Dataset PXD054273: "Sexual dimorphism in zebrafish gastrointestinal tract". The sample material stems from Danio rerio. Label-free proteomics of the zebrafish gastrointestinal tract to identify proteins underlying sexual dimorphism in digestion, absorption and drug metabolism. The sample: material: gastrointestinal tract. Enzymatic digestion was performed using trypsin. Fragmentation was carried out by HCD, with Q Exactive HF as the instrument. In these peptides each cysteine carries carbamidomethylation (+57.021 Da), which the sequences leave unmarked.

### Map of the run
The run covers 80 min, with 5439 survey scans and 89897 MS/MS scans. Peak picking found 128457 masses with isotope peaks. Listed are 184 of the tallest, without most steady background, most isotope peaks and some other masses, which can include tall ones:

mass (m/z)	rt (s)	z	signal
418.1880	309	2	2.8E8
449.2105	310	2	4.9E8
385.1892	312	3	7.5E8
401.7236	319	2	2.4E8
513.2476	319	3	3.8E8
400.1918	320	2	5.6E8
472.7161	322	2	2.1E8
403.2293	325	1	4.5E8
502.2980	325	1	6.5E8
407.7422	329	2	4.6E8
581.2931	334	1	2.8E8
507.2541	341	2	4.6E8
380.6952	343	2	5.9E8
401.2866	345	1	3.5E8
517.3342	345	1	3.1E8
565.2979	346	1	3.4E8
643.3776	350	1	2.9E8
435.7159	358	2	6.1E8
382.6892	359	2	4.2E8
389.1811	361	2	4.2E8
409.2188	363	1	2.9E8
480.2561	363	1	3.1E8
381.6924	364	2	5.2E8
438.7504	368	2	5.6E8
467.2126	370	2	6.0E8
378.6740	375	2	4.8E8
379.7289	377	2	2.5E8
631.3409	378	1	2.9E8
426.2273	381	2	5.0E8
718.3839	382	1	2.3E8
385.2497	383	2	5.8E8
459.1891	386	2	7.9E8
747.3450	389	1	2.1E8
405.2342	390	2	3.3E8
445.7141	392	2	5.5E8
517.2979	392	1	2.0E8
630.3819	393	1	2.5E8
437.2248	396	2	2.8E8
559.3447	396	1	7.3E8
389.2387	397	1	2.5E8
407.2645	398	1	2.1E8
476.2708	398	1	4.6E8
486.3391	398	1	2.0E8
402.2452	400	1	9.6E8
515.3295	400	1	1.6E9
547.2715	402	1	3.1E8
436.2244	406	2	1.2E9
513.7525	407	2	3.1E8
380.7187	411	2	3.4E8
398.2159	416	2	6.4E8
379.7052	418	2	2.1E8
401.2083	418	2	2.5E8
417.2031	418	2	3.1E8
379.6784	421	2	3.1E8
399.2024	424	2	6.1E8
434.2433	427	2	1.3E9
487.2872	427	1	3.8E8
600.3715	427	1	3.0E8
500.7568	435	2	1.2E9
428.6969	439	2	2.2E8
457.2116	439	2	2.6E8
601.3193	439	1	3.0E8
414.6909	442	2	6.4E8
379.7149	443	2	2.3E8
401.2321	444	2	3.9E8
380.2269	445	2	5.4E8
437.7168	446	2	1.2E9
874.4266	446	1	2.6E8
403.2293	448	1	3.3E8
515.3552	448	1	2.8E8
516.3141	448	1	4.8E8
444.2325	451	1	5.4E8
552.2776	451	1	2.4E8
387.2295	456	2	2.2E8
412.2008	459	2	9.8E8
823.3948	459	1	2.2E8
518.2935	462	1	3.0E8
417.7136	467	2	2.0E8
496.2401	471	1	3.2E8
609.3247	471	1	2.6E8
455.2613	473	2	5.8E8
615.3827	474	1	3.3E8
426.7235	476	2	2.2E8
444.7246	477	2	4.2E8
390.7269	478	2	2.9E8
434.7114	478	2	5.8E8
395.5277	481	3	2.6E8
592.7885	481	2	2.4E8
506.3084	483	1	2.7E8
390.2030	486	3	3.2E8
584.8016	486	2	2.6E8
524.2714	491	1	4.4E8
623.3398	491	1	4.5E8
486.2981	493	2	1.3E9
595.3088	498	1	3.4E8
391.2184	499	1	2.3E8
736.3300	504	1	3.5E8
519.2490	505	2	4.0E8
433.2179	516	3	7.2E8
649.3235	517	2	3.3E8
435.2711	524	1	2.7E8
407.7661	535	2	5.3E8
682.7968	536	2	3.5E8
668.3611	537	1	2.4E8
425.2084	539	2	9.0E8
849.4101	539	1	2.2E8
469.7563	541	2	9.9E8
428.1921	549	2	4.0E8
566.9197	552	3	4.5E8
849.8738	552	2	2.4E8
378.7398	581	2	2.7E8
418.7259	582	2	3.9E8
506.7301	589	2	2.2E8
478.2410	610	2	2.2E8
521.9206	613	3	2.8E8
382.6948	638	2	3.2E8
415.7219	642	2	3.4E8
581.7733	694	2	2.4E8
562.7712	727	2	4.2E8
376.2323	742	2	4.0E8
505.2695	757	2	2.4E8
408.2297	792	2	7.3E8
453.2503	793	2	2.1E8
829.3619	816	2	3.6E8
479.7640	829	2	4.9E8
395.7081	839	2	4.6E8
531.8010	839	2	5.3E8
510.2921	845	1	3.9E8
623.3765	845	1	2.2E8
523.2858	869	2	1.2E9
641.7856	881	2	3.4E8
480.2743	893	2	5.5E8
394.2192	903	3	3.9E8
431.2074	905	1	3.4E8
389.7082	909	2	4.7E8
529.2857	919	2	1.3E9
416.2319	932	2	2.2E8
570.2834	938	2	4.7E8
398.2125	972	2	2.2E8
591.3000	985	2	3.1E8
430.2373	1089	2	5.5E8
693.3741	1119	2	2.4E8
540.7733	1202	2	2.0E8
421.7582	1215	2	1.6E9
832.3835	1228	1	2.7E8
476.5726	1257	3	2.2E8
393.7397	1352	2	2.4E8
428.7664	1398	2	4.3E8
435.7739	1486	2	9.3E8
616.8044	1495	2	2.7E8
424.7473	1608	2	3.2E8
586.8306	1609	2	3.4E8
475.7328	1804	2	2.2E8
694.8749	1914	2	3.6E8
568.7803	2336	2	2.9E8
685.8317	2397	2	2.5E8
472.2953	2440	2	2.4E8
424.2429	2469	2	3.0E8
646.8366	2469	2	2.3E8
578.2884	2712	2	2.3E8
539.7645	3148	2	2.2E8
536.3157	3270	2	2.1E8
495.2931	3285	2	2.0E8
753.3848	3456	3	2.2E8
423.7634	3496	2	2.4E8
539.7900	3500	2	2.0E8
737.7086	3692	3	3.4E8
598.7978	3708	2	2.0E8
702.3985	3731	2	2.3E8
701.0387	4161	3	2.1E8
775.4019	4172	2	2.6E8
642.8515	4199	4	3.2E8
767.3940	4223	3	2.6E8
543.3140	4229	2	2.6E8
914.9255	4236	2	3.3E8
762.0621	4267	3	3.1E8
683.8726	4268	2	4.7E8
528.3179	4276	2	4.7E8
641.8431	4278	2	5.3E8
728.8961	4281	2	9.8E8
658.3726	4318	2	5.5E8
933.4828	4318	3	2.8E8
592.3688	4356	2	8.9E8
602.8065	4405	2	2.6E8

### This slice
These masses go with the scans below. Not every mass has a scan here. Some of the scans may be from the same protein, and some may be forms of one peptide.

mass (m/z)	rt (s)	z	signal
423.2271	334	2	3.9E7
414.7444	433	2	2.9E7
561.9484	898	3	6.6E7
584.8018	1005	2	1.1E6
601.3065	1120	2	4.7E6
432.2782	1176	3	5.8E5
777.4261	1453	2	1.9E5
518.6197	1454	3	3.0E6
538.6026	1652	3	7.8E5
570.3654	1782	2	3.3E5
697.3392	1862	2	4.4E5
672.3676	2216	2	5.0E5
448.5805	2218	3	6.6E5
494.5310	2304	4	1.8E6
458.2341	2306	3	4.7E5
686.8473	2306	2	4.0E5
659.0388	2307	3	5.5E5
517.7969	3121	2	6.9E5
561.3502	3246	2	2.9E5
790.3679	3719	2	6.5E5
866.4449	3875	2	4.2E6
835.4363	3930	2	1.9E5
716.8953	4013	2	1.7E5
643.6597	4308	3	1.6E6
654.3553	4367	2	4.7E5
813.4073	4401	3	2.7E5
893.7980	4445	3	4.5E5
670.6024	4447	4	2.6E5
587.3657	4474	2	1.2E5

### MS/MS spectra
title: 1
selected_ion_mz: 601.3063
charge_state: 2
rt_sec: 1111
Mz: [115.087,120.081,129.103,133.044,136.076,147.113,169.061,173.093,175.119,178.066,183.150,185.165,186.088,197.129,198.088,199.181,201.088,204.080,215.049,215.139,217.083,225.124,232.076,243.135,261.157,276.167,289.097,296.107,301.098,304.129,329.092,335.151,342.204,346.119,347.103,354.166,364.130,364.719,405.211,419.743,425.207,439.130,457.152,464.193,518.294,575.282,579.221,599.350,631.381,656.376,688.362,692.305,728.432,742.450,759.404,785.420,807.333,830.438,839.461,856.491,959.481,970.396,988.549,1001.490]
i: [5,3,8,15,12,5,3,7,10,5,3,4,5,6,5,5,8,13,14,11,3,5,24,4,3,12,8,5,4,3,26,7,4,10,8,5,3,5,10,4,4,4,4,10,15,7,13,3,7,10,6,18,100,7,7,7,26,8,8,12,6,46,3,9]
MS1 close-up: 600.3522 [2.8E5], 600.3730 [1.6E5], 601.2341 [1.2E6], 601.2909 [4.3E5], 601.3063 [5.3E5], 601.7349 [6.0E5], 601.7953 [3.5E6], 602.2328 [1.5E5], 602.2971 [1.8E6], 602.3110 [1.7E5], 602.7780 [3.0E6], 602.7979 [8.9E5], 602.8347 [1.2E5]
Candidates, best first:
1. ELEAAIDQANK (fairly confident)
Fragment ions:
215.14,a2+
129.10,y1-H2O+
830.44,y8+
759.40,y7+
575.28,y5+
688.36,y6+
959.48,y9+
354.17,b3-H2O+
147.11,y1+
225.12,b2-H2O+
243.14,b2+
425.21,b4-H2O+
261.16,y2+
Probable co-eluting peptide: ACYDIDECR (2+), giving y1+ 175.12, b2+ 232.08, y2+ 335.15, y3+ 464.19, y4+ 579.22, y5+ 692.31, y6+ 807.33, y7+ 970.40

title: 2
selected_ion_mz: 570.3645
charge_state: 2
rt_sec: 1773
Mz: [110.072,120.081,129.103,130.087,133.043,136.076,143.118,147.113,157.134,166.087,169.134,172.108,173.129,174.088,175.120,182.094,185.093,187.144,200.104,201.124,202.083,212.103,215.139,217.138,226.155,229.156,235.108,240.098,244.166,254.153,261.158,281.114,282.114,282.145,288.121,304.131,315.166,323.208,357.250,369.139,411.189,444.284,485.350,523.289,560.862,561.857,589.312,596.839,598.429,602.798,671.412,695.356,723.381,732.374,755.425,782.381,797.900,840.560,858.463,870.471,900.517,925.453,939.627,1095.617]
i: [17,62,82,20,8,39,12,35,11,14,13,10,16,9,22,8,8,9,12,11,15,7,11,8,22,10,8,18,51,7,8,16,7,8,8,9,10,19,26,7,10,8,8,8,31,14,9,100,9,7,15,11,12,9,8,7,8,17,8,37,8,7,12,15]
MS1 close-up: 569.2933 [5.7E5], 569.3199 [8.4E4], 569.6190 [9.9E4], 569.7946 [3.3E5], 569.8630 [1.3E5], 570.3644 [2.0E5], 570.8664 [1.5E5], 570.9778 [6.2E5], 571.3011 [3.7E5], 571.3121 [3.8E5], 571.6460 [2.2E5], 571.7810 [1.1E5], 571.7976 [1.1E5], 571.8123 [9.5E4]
Candidates, best first:
1. QAVELLKPIK selected as M+1 (fairly confident)
Fragment ions:
129.10,y1-H2O+
147.11,y1+
560.86,p-H2O++
357.25,y3+
130.09,y1-NH3+
840.56,y7+
939.63,y8+
200.10,b2+
411.19,b4-NH3+
172.11,a2+
598.43,y5+
485.35,y4+
182.09,b2-H2O+
282.15,b3-NH3+
523.29,b5-H2O+

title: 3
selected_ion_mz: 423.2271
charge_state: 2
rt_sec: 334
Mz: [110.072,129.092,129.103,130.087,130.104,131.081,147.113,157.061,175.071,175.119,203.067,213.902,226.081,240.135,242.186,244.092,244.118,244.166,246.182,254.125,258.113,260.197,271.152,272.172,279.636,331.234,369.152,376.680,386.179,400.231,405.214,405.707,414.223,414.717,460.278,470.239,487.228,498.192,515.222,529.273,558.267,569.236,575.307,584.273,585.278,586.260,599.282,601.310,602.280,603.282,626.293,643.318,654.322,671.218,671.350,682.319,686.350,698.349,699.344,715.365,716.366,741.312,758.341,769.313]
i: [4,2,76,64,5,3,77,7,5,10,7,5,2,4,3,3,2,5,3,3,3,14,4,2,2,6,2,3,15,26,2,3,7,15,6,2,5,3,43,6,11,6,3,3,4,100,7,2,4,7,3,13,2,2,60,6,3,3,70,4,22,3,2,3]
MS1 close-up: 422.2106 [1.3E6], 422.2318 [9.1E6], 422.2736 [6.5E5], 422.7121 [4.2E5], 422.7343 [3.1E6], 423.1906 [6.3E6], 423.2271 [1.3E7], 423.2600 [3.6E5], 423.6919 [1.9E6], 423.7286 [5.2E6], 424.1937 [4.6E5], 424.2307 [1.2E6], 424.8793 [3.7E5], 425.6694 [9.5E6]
Candidates, best first:
1. NRDEALK (confident)
Fragment ions:
586.26,b5+
147.11,y1+
129.10,y1-H2O+
699.34,b6+
130.09,y1-NH3+
671.35,a6+
515.22,b4+
414.72,p-NH3++
386.18,b3+
260.20,y2+
558.27,a5+
414.22,p-H2O++
331.23,y3+
460.28,y4+
682.32,b6-NH3+
569.24,b5-NH3+
487.23,a4+
271.15,b2+
242.19,y2-H2O+
498.19,b4-NH3+
254.13,b2-NH3+
258.11,b4++
575.31,y5+
369.15,b3-NH3+

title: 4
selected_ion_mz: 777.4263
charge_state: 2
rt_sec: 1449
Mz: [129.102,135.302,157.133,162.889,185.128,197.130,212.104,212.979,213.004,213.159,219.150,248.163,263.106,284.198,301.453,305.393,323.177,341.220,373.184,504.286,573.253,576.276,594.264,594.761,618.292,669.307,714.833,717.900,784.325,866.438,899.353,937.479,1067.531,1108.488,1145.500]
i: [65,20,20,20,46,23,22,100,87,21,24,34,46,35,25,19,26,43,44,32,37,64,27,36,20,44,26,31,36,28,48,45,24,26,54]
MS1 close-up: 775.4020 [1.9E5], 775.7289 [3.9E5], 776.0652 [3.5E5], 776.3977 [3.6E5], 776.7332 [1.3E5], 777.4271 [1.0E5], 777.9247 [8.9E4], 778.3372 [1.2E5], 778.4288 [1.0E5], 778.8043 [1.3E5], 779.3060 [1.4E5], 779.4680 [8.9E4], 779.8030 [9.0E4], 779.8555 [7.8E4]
Candidates, best first:
1. VIQYLAHVASSHKT (confident)
Fragment ions:
937.48,y9+
341.22,b3+
248.16,y2+
504.29,b4+
717.90,b13++
866.44,y8+
213.16,b2+

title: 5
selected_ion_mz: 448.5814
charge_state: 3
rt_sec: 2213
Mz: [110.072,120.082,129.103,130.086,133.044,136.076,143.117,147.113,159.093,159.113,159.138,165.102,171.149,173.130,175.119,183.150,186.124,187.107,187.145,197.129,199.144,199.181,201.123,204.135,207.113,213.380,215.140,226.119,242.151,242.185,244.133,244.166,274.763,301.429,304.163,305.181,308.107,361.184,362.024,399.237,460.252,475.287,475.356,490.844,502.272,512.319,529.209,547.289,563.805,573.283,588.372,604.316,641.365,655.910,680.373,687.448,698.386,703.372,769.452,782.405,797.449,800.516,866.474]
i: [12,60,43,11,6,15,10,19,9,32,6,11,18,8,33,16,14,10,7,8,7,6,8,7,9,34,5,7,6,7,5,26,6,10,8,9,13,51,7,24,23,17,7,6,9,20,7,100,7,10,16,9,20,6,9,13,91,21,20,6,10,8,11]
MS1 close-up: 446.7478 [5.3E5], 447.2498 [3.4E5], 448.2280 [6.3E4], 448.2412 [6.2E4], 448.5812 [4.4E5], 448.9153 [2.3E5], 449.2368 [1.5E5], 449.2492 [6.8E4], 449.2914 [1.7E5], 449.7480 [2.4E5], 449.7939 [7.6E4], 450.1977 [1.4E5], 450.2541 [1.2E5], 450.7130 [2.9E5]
Candidates, best first:
1. RLELEGVSVGER (confident)
Fragment ions:
547.29,y5+
698.39,b6+
361.18,y3+
175.12,y1+
159.11,int. VS-CO
399.24,b3+
460.25,y4+
703.37,y7+
512.32,b4+
641.37,b5+
866.47,b8-H2O+
187.11,int. VS
797.45,b7+
680.37,b6-H2O+
304.16,y2+

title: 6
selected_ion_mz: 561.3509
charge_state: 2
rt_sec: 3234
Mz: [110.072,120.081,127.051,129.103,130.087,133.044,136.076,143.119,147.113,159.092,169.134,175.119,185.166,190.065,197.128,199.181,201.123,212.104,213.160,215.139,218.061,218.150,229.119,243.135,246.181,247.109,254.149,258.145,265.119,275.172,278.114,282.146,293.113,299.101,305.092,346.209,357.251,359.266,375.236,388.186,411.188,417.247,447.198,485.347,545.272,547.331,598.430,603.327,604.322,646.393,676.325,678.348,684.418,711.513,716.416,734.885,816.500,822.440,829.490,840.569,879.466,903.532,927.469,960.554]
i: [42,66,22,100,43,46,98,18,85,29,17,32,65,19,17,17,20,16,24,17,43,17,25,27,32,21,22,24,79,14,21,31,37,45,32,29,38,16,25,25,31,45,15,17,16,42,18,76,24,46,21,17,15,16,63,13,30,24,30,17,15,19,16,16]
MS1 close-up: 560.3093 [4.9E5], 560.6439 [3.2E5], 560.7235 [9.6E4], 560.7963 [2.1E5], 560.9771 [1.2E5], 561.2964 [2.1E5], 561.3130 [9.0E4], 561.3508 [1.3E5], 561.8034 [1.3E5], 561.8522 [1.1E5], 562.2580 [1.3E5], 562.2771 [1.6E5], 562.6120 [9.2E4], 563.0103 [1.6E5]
Candidates, best first:
1. (pyro)-QAVELLKPIK (confident)
Fragment ions:
129.10,y1-H2O+
147.11,y1+
265.12,b3-NH3+
130.09,y1-NH3+
357.25,y3+
282.15,b3+
411.19,b4+
254.15,a3+
598.43,y5+
840.57,y7+
485.35,y4+
711.51,y6+
Probable co-eluting peptide: CGSGIVGMIVK (2+), giving b2+ 218.06, y2+ 246.18, b3+ 305.09, y3+ 359.27, y5+ 547.33, y6+ 646.39, y8+ 816.50, y9+ 903.53, y10+ 960.55

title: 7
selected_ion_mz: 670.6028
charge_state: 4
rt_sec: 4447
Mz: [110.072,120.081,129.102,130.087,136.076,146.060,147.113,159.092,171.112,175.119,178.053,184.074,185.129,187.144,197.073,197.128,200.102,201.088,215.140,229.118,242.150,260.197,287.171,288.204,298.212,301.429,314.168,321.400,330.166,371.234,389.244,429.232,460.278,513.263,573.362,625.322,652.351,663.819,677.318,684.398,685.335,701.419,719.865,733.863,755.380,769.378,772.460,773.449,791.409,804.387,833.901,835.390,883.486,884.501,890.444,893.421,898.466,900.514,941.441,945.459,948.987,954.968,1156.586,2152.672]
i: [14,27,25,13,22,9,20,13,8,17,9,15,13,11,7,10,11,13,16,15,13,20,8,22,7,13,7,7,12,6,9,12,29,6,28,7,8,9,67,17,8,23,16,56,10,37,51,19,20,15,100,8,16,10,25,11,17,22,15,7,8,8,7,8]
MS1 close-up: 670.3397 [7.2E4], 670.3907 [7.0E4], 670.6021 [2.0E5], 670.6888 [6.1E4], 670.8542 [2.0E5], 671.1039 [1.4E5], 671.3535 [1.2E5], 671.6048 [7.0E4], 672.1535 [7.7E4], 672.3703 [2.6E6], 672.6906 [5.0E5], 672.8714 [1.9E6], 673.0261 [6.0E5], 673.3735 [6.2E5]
Candidates, best first:
1. KLEGDSTELHDQIAELQAQIAELK (confident)
Fragment ions:
833.90,b15++
677.32,b12++
733.86,b13++
772.46,y7+
769.38,b14++
460.28,y4+
573.36,y5+
890.44,b16++
129.10,y1-H2O+
701.42,y6+
900.51,y8+
260.20,y2+
147.11,y1+
684.40,y6-NH3+
883.49,y8-NH3+
110.07,H immonium
242.15,int. QI
185.13,int. IA
130.09,y1-NH3+
201.09,int. AE
200.10,int. QA
389.24,y3+
945.46,b17-H2O++
513.26,b14+++
371.23,b3+

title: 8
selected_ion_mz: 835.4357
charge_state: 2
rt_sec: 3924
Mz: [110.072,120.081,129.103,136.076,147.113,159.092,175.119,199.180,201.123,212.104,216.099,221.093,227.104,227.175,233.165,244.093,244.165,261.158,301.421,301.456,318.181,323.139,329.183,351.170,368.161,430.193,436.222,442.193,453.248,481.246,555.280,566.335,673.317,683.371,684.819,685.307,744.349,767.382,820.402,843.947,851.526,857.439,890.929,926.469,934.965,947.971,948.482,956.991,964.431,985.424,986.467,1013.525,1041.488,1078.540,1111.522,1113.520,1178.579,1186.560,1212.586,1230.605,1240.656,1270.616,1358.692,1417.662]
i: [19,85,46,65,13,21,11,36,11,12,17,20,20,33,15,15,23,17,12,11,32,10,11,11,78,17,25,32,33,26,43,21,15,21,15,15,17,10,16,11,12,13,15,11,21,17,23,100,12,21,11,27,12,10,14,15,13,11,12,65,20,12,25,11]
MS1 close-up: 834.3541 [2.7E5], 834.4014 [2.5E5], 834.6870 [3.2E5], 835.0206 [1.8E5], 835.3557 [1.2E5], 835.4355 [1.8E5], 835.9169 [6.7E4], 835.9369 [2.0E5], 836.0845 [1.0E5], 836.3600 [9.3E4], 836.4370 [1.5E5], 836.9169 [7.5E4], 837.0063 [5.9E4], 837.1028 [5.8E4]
Candidates, best first:
1. LLESLQELAKDPAEN (leaning)
Fragment ions:
199.18,a2+
227.18,b2+
1240.66,b11+
744.35,y7+
430.19,y4+
244.09,y2-H2O+
673.32,y6+
857.44,y8+
986.47,y9+

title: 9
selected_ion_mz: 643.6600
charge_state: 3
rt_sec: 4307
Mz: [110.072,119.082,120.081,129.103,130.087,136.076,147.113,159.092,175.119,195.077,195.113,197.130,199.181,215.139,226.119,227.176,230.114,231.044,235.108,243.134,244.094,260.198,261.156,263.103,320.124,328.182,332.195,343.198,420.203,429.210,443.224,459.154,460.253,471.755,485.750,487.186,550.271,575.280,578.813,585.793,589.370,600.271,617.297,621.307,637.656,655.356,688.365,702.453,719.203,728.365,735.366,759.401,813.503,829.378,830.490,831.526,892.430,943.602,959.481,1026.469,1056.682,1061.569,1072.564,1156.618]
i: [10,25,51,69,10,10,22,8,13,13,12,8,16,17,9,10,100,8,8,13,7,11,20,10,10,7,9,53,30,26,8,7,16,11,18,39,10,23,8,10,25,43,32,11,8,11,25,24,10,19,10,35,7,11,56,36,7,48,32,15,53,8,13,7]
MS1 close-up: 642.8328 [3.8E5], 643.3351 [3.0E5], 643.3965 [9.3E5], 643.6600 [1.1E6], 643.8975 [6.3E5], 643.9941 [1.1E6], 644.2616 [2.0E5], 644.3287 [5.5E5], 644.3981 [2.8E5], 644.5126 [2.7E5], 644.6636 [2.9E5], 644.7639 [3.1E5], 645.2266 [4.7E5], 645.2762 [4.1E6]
Candidates, best first:
1. M(ox)E(-h2o)LDLKELEAAIDQANK (tentative)
2. M(ox)ELD(-h2o)LKELEAAIDQANK (tentative)
The peaks do not settle the modification site.
Fragment ions (top candidate):
129.10,y1-H2O+
600.27,b5+
487.19,b4+
759.40,y7+
959.48,y9+
420.20,b7-H2O++
429.21,b7++
688.37,y6+
575.28,y5+
147.11,y1+
261.16,y2+
728.37,b6+
485.75,b8++
460.25,y4+
1072.56,y10+
195.08,b2-CH4SO+
621.31,b11++
735.37,b13++
130.09,y1-NH3+
585.79,b10++
550.27,b9++
332.20,y3+
443.22,y4-NH3+
637.66,p-H2O+++

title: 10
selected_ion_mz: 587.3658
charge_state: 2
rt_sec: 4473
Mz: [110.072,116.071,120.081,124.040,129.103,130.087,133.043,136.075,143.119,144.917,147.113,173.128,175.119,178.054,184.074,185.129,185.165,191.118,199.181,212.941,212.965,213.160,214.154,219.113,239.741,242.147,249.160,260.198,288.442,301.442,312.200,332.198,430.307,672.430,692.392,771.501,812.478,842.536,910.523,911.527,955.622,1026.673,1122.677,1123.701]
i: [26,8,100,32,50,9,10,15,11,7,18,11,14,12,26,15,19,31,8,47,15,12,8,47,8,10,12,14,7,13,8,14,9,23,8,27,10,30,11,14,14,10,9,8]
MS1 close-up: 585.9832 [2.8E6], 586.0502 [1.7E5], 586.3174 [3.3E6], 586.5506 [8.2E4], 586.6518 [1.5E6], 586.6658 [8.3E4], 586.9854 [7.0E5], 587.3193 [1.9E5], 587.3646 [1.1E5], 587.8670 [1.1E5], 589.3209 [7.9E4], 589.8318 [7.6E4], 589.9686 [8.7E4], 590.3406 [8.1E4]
Candidates, best first:
1. FALAVLEGLIK (confident)
Fragment ions:
120.08,F immonium
129.10,y1-H2O+
219.11,b2+
191.12,a2+
842.54,y8+
771.50,y7+
672.43,y6+
185.17,int. VL-CO
147.11,y1+
185.13,int. AL
955.62,y9+
260.20,y2+
332.20,b3+
213.16,int. VL
130.09,y1-NH3+
430.31,y4+

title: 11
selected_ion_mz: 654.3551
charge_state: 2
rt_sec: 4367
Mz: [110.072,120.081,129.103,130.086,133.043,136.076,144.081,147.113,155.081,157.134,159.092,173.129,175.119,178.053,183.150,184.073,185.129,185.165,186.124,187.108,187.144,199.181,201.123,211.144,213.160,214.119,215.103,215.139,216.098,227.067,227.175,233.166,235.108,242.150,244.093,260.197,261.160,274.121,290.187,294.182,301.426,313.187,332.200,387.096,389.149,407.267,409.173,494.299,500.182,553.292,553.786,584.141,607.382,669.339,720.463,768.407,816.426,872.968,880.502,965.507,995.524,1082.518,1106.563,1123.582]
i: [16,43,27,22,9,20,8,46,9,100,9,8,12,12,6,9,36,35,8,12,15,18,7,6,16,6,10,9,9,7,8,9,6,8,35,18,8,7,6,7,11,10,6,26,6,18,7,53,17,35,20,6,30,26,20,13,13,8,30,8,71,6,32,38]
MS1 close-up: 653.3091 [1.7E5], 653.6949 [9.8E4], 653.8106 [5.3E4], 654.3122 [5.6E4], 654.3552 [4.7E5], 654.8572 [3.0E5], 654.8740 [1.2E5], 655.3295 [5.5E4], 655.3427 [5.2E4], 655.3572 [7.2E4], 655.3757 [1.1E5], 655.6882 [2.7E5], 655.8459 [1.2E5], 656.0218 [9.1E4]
Candidates, best first:
1. ALQDCLLSFIK (confident)
Fragment ions:
157.13,a2+
995.52,y8+
494.30,y4+
147.11,y1+
120.08,F immonium
1123.58,y9+
185.13,b2+
553.29,y9-H2O++
244.09,int. QD
1106.56,y9-NH3+
607.38,y5+
880.50,y7+
129.10,y1-H2O+
130.09,y1-NH3+
720.46,y6+
553.79,y9-NH3++
260.20,y2+
407.27,y3+
199.18,int. LL-CO
313.19,b3+
233.17,int. FI-CO
216.10,int. QD-CO
133.04,C(cam) immonium
242.15,int. LQ
173.13,int. LS-CO
227.18,int. LL
261.16,int. FI
274.12,int. CL
201.12,int. LS
389.15,int. DCL
235.11,int. SF

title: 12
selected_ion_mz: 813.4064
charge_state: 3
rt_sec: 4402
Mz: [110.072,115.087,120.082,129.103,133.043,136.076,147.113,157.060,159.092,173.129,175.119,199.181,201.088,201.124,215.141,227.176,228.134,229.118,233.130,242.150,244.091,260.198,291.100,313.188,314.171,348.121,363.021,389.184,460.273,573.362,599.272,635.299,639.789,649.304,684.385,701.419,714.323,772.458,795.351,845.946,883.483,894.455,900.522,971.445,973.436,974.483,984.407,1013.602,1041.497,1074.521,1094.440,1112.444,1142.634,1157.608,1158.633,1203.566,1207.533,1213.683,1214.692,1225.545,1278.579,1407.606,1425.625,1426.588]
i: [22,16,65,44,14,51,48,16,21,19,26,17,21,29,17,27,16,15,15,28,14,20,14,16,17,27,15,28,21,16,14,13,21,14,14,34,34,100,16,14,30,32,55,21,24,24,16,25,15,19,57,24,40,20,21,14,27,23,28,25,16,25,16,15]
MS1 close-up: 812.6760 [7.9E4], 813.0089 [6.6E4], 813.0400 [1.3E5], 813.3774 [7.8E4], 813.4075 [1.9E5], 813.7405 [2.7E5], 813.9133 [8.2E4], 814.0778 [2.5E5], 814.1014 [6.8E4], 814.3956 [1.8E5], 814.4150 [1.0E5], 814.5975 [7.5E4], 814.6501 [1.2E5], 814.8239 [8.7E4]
Relative to scan 7, the neutral mass is about 241.18 Da lighter. The peaks in common include that scan's y1+, y2+, y4+, y5+, y6+, y7+ and y8+.
Candidates, best first:
1. EGDSTELHDQIAELQAQIAELK (confident)
Fragment ions:
772.46,y7+
1094.44,b10-H2O+
900.52,y8+
147.11,y1+
129.10,y1-H2O+
1142.63,y10+
701.42,y6+
883.48,y8-NH3+
1214.69,y11+ iso1
242.15,int. QI
1207.53,b11-H2O+
1225.55,b11+
1013.60,y9+
1407.61,b13-H2O+
1112.44,b10+
1213.68,y11+
110.07,H immonium
201.09,int. AE
639.79,b12-H2O++
460.27,y4+
260.20,y2+
314.17,int. IAE
1425.63,b13+
313.19,int. QIA
984.41,b9+
1278.58,b12-H2O+
573.36,y5+
684.39,y6-NH3+

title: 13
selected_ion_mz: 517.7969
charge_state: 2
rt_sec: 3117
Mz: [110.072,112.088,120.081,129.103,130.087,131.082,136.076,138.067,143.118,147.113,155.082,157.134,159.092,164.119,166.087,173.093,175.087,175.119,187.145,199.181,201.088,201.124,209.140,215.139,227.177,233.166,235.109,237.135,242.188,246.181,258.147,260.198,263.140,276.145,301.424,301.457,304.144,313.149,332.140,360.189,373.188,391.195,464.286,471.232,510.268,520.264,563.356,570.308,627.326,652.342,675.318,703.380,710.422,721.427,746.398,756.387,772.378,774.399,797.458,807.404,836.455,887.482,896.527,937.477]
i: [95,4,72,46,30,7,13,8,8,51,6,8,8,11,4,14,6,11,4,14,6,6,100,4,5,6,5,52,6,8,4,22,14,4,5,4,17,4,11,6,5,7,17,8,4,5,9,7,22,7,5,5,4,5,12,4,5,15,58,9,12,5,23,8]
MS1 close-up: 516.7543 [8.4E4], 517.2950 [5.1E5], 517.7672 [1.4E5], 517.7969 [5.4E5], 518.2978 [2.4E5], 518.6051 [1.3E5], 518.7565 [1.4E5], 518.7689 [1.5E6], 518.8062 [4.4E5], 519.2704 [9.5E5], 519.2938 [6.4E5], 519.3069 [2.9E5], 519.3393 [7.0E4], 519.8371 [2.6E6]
Candidates, best first:
1. HVSFVGFLK selected as M+1 (confident)
Fragment ions:
209.14,a2+
110.07,H immonium
120.08,F immonium
797.46,y7+
237.14,b2+
147.11,y1+
129.10,y1-H2O+
130.09,y1-NH3+
896.53,y8+
627.33,b6+
260.20,y2+
464.29,y4+
774.40,b7+
746.40,a7+
563.36,y5+
471.23,b4+
570.31,b5+
242.19,y2-H2O+
235.11,int. SF
887.48,b8+
710.42,y6+
756.39,b7-H2O+

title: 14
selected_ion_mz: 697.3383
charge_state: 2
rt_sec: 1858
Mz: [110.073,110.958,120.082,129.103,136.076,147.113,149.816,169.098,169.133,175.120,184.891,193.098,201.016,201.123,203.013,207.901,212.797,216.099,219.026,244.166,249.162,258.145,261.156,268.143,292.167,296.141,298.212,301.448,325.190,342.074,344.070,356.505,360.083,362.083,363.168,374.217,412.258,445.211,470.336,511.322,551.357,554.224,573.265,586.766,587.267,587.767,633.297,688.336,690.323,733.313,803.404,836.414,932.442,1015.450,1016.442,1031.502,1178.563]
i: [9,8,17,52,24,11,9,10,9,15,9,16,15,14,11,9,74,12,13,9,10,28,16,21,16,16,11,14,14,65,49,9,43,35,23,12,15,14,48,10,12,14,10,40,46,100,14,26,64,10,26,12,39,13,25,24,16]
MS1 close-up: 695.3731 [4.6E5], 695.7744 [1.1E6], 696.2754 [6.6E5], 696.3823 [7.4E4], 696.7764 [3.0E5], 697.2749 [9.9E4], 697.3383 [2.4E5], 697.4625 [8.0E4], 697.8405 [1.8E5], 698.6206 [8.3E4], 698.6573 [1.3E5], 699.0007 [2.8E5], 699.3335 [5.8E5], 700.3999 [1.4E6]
Candidates, best first:
1. QSFVEIGGSDAQR (confident)
Fragment ions:
690.32,y7+
932.44,y9+
803.40,y8+
688.34,p-H2O++
363.17,b3+
120.08,F immonium
175.12,y1+
445.21,b4-NH3+
633.30,y6+
374.22,y3+
216.10,b2+
573.27,b5-H2O+

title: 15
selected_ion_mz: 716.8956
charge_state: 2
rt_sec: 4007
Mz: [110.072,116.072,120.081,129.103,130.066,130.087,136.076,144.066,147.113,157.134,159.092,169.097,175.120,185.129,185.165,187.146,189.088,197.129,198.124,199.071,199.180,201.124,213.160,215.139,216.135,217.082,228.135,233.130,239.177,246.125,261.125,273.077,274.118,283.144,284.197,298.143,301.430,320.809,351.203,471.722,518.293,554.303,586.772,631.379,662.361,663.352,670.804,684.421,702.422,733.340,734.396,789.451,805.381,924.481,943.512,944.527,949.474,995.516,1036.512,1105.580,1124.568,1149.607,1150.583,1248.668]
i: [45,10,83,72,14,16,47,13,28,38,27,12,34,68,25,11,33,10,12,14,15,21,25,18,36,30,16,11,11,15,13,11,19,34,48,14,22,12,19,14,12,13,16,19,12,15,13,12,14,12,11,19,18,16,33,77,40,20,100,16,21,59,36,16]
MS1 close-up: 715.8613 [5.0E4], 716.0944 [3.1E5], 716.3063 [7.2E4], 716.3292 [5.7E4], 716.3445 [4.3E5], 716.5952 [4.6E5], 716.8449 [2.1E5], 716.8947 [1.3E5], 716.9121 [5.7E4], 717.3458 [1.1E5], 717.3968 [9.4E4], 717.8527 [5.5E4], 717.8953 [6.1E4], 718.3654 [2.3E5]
Candidates, best first:
1. AIVLSCSALETLR (confident)
Fragment ions:
1036.51,y9+
185.13,b2+
1149.61,y10+
284.20,b3+
949.47,y8+
157.13,a2+
175.12,y1+
631.38,y5+
789.45,y7+
1248.67,y11+
702.42,y6+
518.29,y4+

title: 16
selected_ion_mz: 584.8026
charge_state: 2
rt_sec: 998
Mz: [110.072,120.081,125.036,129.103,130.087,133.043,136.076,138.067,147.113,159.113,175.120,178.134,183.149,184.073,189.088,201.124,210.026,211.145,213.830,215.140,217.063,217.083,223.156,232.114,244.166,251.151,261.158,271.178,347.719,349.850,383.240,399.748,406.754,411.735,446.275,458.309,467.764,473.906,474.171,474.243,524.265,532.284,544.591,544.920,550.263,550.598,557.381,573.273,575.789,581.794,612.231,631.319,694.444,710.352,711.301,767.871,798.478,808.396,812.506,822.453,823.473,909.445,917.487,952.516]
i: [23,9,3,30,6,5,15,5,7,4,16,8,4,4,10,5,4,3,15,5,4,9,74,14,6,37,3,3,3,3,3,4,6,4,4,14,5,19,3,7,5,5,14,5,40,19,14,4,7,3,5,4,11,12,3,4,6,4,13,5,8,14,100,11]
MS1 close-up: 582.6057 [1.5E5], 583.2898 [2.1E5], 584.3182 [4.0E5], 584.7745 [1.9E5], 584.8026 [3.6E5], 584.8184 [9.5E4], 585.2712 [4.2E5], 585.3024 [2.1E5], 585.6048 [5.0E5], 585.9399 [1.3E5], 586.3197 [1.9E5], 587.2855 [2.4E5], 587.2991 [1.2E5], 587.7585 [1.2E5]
Candidates, best first:
1. SEEEHVGLLR (confident)
Fragment ions:
110.07,H immonium
175.12,y1+
557.38,y5+
458.31,y4+
694.44,y6+
952.52,y8+
189.09,a2+
217.08,b2+
823.47,y7+
575.79,p-H2O++
467.76,y8-H2O++
612.23,b5+
532.28,y9-H2O++
271.18,y2-NH3+
347.72,y6++
711.30,b6+

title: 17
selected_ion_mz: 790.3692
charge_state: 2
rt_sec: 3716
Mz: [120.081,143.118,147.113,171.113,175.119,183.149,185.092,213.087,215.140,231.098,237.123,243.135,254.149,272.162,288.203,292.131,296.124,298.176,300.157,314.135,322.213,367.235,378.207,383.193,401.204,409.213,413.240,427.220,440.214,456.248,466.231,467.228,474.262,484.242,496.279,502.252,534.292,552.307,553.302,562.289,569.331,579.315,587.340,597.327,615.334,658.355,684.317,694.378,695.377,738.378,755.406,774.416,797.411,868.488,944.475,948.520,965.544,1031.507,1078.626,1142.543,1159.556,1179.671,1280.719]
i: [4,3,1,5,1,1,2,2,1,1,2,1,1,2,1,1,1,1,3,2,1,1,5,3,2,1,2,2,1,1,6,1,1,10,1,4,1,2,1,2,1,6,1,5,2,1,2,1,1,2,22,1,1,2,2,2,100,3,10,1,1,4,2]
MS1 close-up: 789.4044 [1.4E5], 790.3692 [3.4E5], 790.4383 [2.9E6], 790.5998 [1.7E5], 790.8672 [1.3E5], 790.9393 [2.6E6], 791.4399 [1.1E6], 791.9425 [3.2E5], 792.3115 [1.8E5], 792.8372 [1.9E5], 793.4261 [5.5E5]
Candidates, best first:
1. SGFEQSFLSGEYTK (fairly confident)
Fragment ions:
120.08,F immonium
1031.51,y9+
684.32,y6+
944.48,y8+
292.13,b3+
797.41,y7+
1142.54,y10-NH3+
1159.56,y10+
147.11,y1+

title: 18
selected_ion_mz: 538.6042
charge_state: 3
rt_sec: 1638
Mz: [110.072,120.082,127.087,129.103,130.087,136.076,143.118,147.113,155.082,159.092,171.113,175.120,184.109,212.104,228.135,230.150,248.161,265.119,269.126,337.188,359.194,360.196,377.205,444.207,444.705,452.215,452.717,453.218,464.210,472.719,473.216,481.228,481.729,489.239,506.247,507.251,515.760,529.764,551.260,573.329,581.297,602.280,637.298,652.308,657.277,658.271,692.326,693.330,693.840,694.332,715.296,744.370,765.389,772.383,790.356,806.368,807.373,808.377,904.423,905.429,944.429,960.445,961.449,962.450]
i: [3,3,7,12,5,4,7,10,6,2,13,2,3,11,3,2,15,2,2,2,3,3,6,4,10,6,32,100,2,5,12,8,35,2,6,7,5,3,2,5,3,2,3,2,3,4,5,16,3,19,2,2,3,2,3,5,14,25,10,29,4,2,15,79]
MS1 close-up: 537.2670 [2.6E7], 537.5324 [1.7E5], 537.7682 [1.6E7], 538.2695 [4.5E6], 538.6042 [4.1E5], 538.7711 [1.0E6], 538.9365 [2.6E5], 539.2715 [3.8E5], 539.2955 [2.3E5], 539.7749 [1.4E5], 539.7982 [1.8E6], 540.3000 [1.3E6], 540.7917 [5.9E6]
Candidates, best first:
1. AGVLAHLEEERDM(ox)K (fairly confident)
Fragment ions:
129.10,y1-H2O+
147.11,y1+
130.09,y1-NH3+
693.84,y11++
637.30,y10++
228.14,b3+
110.07,H immonium
230.15,y2-CH4SO+

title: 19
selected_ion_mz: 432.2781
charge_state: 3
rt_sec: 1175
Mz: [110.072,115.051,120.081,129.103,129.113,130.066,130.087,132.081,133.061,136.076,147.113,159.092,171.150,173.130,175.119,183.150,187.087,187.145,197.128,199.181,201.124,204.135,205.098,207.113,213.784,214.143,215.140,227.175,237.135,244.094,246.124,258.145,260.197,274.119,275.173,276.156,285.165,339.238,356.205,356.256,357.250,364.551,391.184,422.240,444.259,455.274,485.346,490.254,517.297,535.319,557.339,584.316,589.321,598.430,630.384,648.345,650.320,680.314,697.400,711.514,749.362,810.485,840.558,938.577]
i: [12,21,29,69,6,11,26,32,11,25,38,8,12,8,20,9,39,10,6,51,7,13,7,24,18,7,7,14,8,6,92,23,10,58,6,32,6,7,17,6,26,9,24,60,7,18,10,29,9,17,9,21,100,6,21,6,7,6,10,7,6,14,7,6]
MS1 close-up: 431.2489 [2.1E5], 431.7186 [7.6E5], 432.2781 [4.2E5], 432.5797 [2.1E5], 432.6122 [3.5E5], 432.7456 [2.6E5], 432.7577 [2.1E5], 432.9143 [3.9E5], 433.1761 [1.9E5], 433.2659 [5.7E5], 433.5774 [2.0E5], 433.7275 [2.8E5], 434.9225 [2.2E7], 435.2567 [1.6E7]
Against scan 6, the neutral mass is about 173.13 Da heavier. Shared peaks include that scan's y1+, y3+, y4+, y5+, y6+ and y7+. Moved by the same mass: that scan's b3+ to 455.27 (b4+ here), b4+ to 584.32 (b5+ here).
Candidates, best first:
1. RQAVELLKPIK (confident)
Fragment ions:
129.10,y1-H2O+
147.11,y1+
130.09,y1-NH3+
357.25,y3+
584.32,b5+
455.27,b4+
356.21,b3+
810.49,b7+
485.35,y4+
697.40,b6+
260.20,y2+
711.51,y6+
339.24,y3-H2O+
840.56,y7+
938.58,b8+
285.17,b2+
129.11,a1+
356.26,y6++
598.43,y5+

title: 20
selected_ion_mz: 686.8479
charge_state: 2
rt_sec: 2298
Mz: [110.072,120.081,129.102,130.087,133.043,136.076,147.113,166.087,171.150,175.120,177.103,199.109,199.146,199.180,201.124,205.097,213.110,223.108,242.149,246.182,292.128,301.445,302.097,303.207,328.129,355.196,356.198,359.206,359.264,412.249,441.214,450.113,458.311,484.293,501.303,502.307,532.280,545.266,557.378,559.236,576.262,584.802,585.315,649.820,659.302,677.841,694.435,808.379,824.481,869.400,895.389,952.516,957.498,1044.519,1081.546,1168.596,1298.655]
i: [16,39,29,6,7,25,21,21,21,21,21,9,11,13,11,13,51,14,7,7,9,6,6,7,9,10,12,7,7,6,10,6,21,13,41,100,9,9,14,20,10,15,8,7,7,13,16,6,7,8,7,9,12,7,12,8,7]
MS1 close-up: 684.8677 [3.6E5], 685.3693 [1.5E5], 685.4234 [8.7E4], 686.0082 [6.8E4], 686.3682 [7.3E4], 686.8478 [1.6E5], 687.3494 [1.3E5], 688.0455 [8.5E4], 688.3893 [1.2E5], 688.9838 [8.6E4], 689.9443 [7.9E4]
Against scan 16, the neutral mass is about 204.09 Da heavier. Recurring here: scan 16's y1+, y4+, y5+, y6+ and y8+.
Candidates, best first:
1. GFSEEEHVGLLR (confident)
Fragment ions:
120.08,F immonium
458.31,y4+
177.10,a2+
175.12,y1+
110.07,H immonium
694.44,y6+
584.80,y10++
557.38,y5+
677.84,p-H2O++
205.10,b2+
1081.55,y9+
292.13,b3+
952.52,y8+
532.28,y9-H2O++
1168.60,y10+
649.82,y11-NH3++
1298.66,y11-NH3+
412.25,y7++

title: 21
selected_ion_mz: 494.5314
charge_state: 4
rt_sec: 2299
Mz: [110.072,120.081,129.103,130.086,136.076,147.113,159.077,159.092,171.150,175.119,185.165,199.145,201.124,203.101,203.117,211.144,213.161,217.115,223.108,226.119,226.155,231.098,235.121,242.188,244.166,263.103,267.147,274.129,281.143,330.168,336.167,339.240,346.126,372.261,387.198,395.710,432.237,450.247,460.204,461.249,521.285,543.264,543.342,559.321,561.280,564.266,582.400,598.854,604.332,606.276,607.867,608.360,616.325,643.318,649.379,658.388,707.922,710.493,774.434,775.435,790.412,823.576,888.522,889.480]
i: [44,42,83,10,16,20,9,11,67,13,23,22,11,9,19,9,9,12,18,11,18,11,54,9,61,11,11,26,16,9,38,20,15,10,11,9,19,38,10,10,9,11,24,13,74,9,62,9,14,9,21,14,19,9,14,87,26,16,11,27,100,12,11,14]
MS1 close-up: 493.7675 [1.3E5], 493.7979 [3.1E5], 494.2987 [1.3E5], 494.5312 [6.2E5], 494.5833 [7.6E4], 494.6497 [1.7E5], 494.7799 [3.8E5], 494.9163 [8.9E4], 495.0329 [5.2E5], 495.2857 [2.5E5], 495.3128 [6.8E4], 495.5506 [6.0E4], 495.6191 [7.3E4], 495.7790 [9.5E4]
Candidates, best first:
1. HPTPQVTEDFLKPIKPK (confident)
Fragment ions:
658.39,y11++
129.10,y1-H2O+
561.28,b5+
582.40,y5+
244.17,y2+
235.12,b2+
110.07,H immonium
120.08,F immonium
336.17,b3+
707.92,y12++
543.34,y9++
607.87,y10++
147.11,y1+
339.24,int. LKP
226.16,y2-H2O+
710.49,y6+
281.14,b5++
346.13,int. TED
649.38,y11-H2O++
217.12,b4++
823.58,y7+
543.26,b5-H2O+
201.12,int. VT
231.10,int. TE
226.12,int. PQ
263.10,int. DF
372.26,y3+
130.09,y1-NH3+
242.19,int. LK
643.32,b6-NH3+
598.85,y10-H2O++
211.14,int. PI
330.17,int. VTE

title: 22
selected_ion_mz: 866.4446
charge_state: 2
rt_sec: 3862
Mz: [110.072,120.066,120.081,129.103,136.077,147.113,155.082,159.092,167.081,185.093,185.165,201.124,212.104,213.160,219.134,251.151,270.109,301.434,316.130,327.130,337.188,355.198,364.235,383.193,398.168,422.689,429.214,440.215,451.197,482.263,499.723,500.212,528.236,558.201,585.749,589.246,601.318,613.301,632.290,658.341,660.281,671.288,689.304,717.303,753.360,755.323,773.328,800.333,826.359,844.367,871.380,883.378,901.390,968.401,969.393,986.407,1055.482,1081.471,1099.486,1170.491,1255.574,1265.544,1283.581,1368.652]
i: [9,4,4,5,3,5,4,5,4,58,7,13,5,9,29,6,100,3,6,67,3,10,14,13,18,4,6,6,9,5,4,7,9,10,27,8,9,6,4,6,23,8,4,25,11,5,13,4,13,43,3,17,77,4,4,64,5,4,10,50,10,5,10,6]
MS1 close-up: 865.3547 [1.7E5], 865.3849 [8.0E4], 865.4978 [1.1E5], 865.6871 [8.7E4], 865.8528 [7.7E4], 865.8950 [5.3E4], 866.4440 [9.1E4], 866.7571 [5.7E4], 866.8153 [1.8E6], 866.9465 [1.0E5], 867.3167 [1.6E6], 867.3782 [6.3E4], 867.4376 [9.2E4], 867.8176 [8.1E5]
Candidates, best first: none found

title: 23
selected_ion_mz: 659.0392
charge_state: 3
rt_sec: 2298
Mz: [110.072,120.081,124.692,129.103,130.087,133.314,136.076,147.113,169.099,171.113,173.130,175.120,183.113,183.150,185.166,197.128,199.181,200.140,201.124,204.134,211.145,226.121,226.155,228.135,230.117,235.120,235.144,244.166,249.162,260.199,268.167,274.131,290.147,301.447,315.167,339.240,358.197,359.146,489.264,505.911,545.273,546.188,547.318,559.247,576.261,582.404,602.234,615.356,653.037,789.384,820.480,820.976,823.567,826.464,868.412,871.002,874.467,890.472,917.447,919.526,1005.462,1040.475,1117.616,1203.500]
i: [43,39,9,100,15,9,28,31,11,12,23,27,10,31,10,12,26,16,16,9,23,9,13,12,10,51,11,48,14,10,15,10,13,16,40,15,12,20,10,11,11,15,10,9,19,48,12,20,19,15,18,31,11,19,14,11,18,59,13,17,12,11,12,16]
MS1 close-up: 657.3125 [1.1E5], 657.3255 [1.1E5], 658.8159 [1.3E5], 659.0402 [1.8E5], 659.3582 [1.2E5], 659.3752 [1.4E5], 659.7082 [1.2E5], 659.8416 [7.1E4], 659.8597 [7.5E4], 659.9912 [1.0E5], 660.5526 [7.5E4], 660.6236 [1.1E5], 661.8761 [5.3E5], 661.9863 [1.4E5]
Same neutral mass as scan 21, in a different charge state and at about the same time. Shared peaks include scan 21's b2+, y1+, y2+, y5+ and y7+.
Candidates, best first:
1. HPTPQVTEDFLKPIKPK (confident)
Fragment ions:
129.10,y1-H2O+
235.12,b2+
582.40,y5+
244.17,y2+
110.07,H immonium
120.08,F immonium
147.11,y1+
820.98,y14++ iso1
653.04,p-H2O+++
820.48,y14++
919.53,y16++
130.09,y1-NH3+
339.24,int. LKP
226.16,y2-H2O+
1005.46,b9+
823.57,y7+
871.00,y15++
547.32,y14+++

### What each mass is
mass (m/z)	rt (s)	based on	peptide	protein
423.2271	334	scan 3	NRDEALK	myh9b
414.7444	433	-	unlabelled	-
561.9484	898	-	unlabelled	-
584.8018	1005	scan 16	SEEEHVGLLR	myh9b
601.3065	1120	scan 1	ELEAAIDQANK	myh9b
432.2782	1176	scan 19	RQAVELLKPIK	ttc38
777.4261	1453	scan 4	VIQYLAHVASSHKT	myh9b
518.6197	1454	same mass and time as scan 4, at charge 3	VIQYLAHVASSHKT	myh9b
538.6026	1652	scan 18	AGVLAHLEEERDM(ox)K	myh9b
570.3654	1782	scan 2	QAVELLKPIK selected as M+1	ttc38
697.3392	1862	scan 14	QSFVEIGGSDAQR	ttc38
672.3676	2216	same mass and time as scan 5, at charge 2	RLELEGVSVGER	ttc38
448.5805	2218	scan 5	RLELEGVSVGER	ttc38
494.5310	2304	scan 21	HPTPQVTEDFLKPIKPK	unc93a
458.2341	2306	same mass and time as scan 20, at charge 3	GFSEEEHVGLLR	myh9b
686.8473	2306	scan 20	GFSEEEHVGLLR	myh9b
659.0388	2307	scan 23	HPTPQVTEDFLKPIKPK	unc93a
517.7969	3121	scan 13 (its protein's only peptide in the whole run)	HVSFVGFLK selected as M+1	tmem222a (rests on one peptide)
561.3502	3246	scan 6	(pyro)-QAVELLKPIK	ttc38
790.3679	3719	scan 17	SGFEQSFLSGEYTK	unc93a
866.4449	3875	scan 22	unlabelled	-
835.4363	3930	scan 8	LLESLQELAKDPAEN (uncertain)	ttc38, if the peptide is right
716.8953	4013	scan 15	AIVLSCSALETLR	rtn2a
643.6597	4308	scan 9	M(ox)E(-h2o)LDLKELEAAIDQANK (site uncertain)	myh9b
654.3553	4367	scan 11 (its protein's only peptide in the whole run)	ALQDCLLSFIK	ints1 (rests on one peptide)
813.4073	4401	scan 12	EGDSTELHDQIAELQAQIAELK	myh9b
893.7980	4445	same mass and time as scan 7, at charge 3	KLEGDSTELHDQIAELQAQIAELK	myh9b
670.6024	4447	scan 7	KLEGDSTELHDQIAELQAQIAELK	myh9b
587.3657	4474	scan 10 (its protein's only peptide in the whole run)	FALAVLEGLIK	Flavin-containing monooxygenase (E7F2R0) (rests on one peptide)

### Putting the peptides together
- Scans 1, 3, 4, 7, 9, 12, 16, 18 and 20: 9 peptides of Myosin-9 isoform X1 (myh9b, A0AC58J082). These scans cover residues 185-198, 335-346, 768-781, 1055-1078 and 1618-1641 of its 1960 residues.
- Scans 2, 5, 6, 14 and 19: 4 peptides of Tetratricopeptide repeat protein 38 (ttc38, A3KPN8). These scans cover residues 300-311 and 391-414 of its 466 residues. Scan 8 may belong here too.
- Scans 17, 21 and 23: 2 peptides of Protein unc-93 homolog A (unc93a, Q5SPF7). These scans cover residues 266-279 and 434-450 of its 465 residues.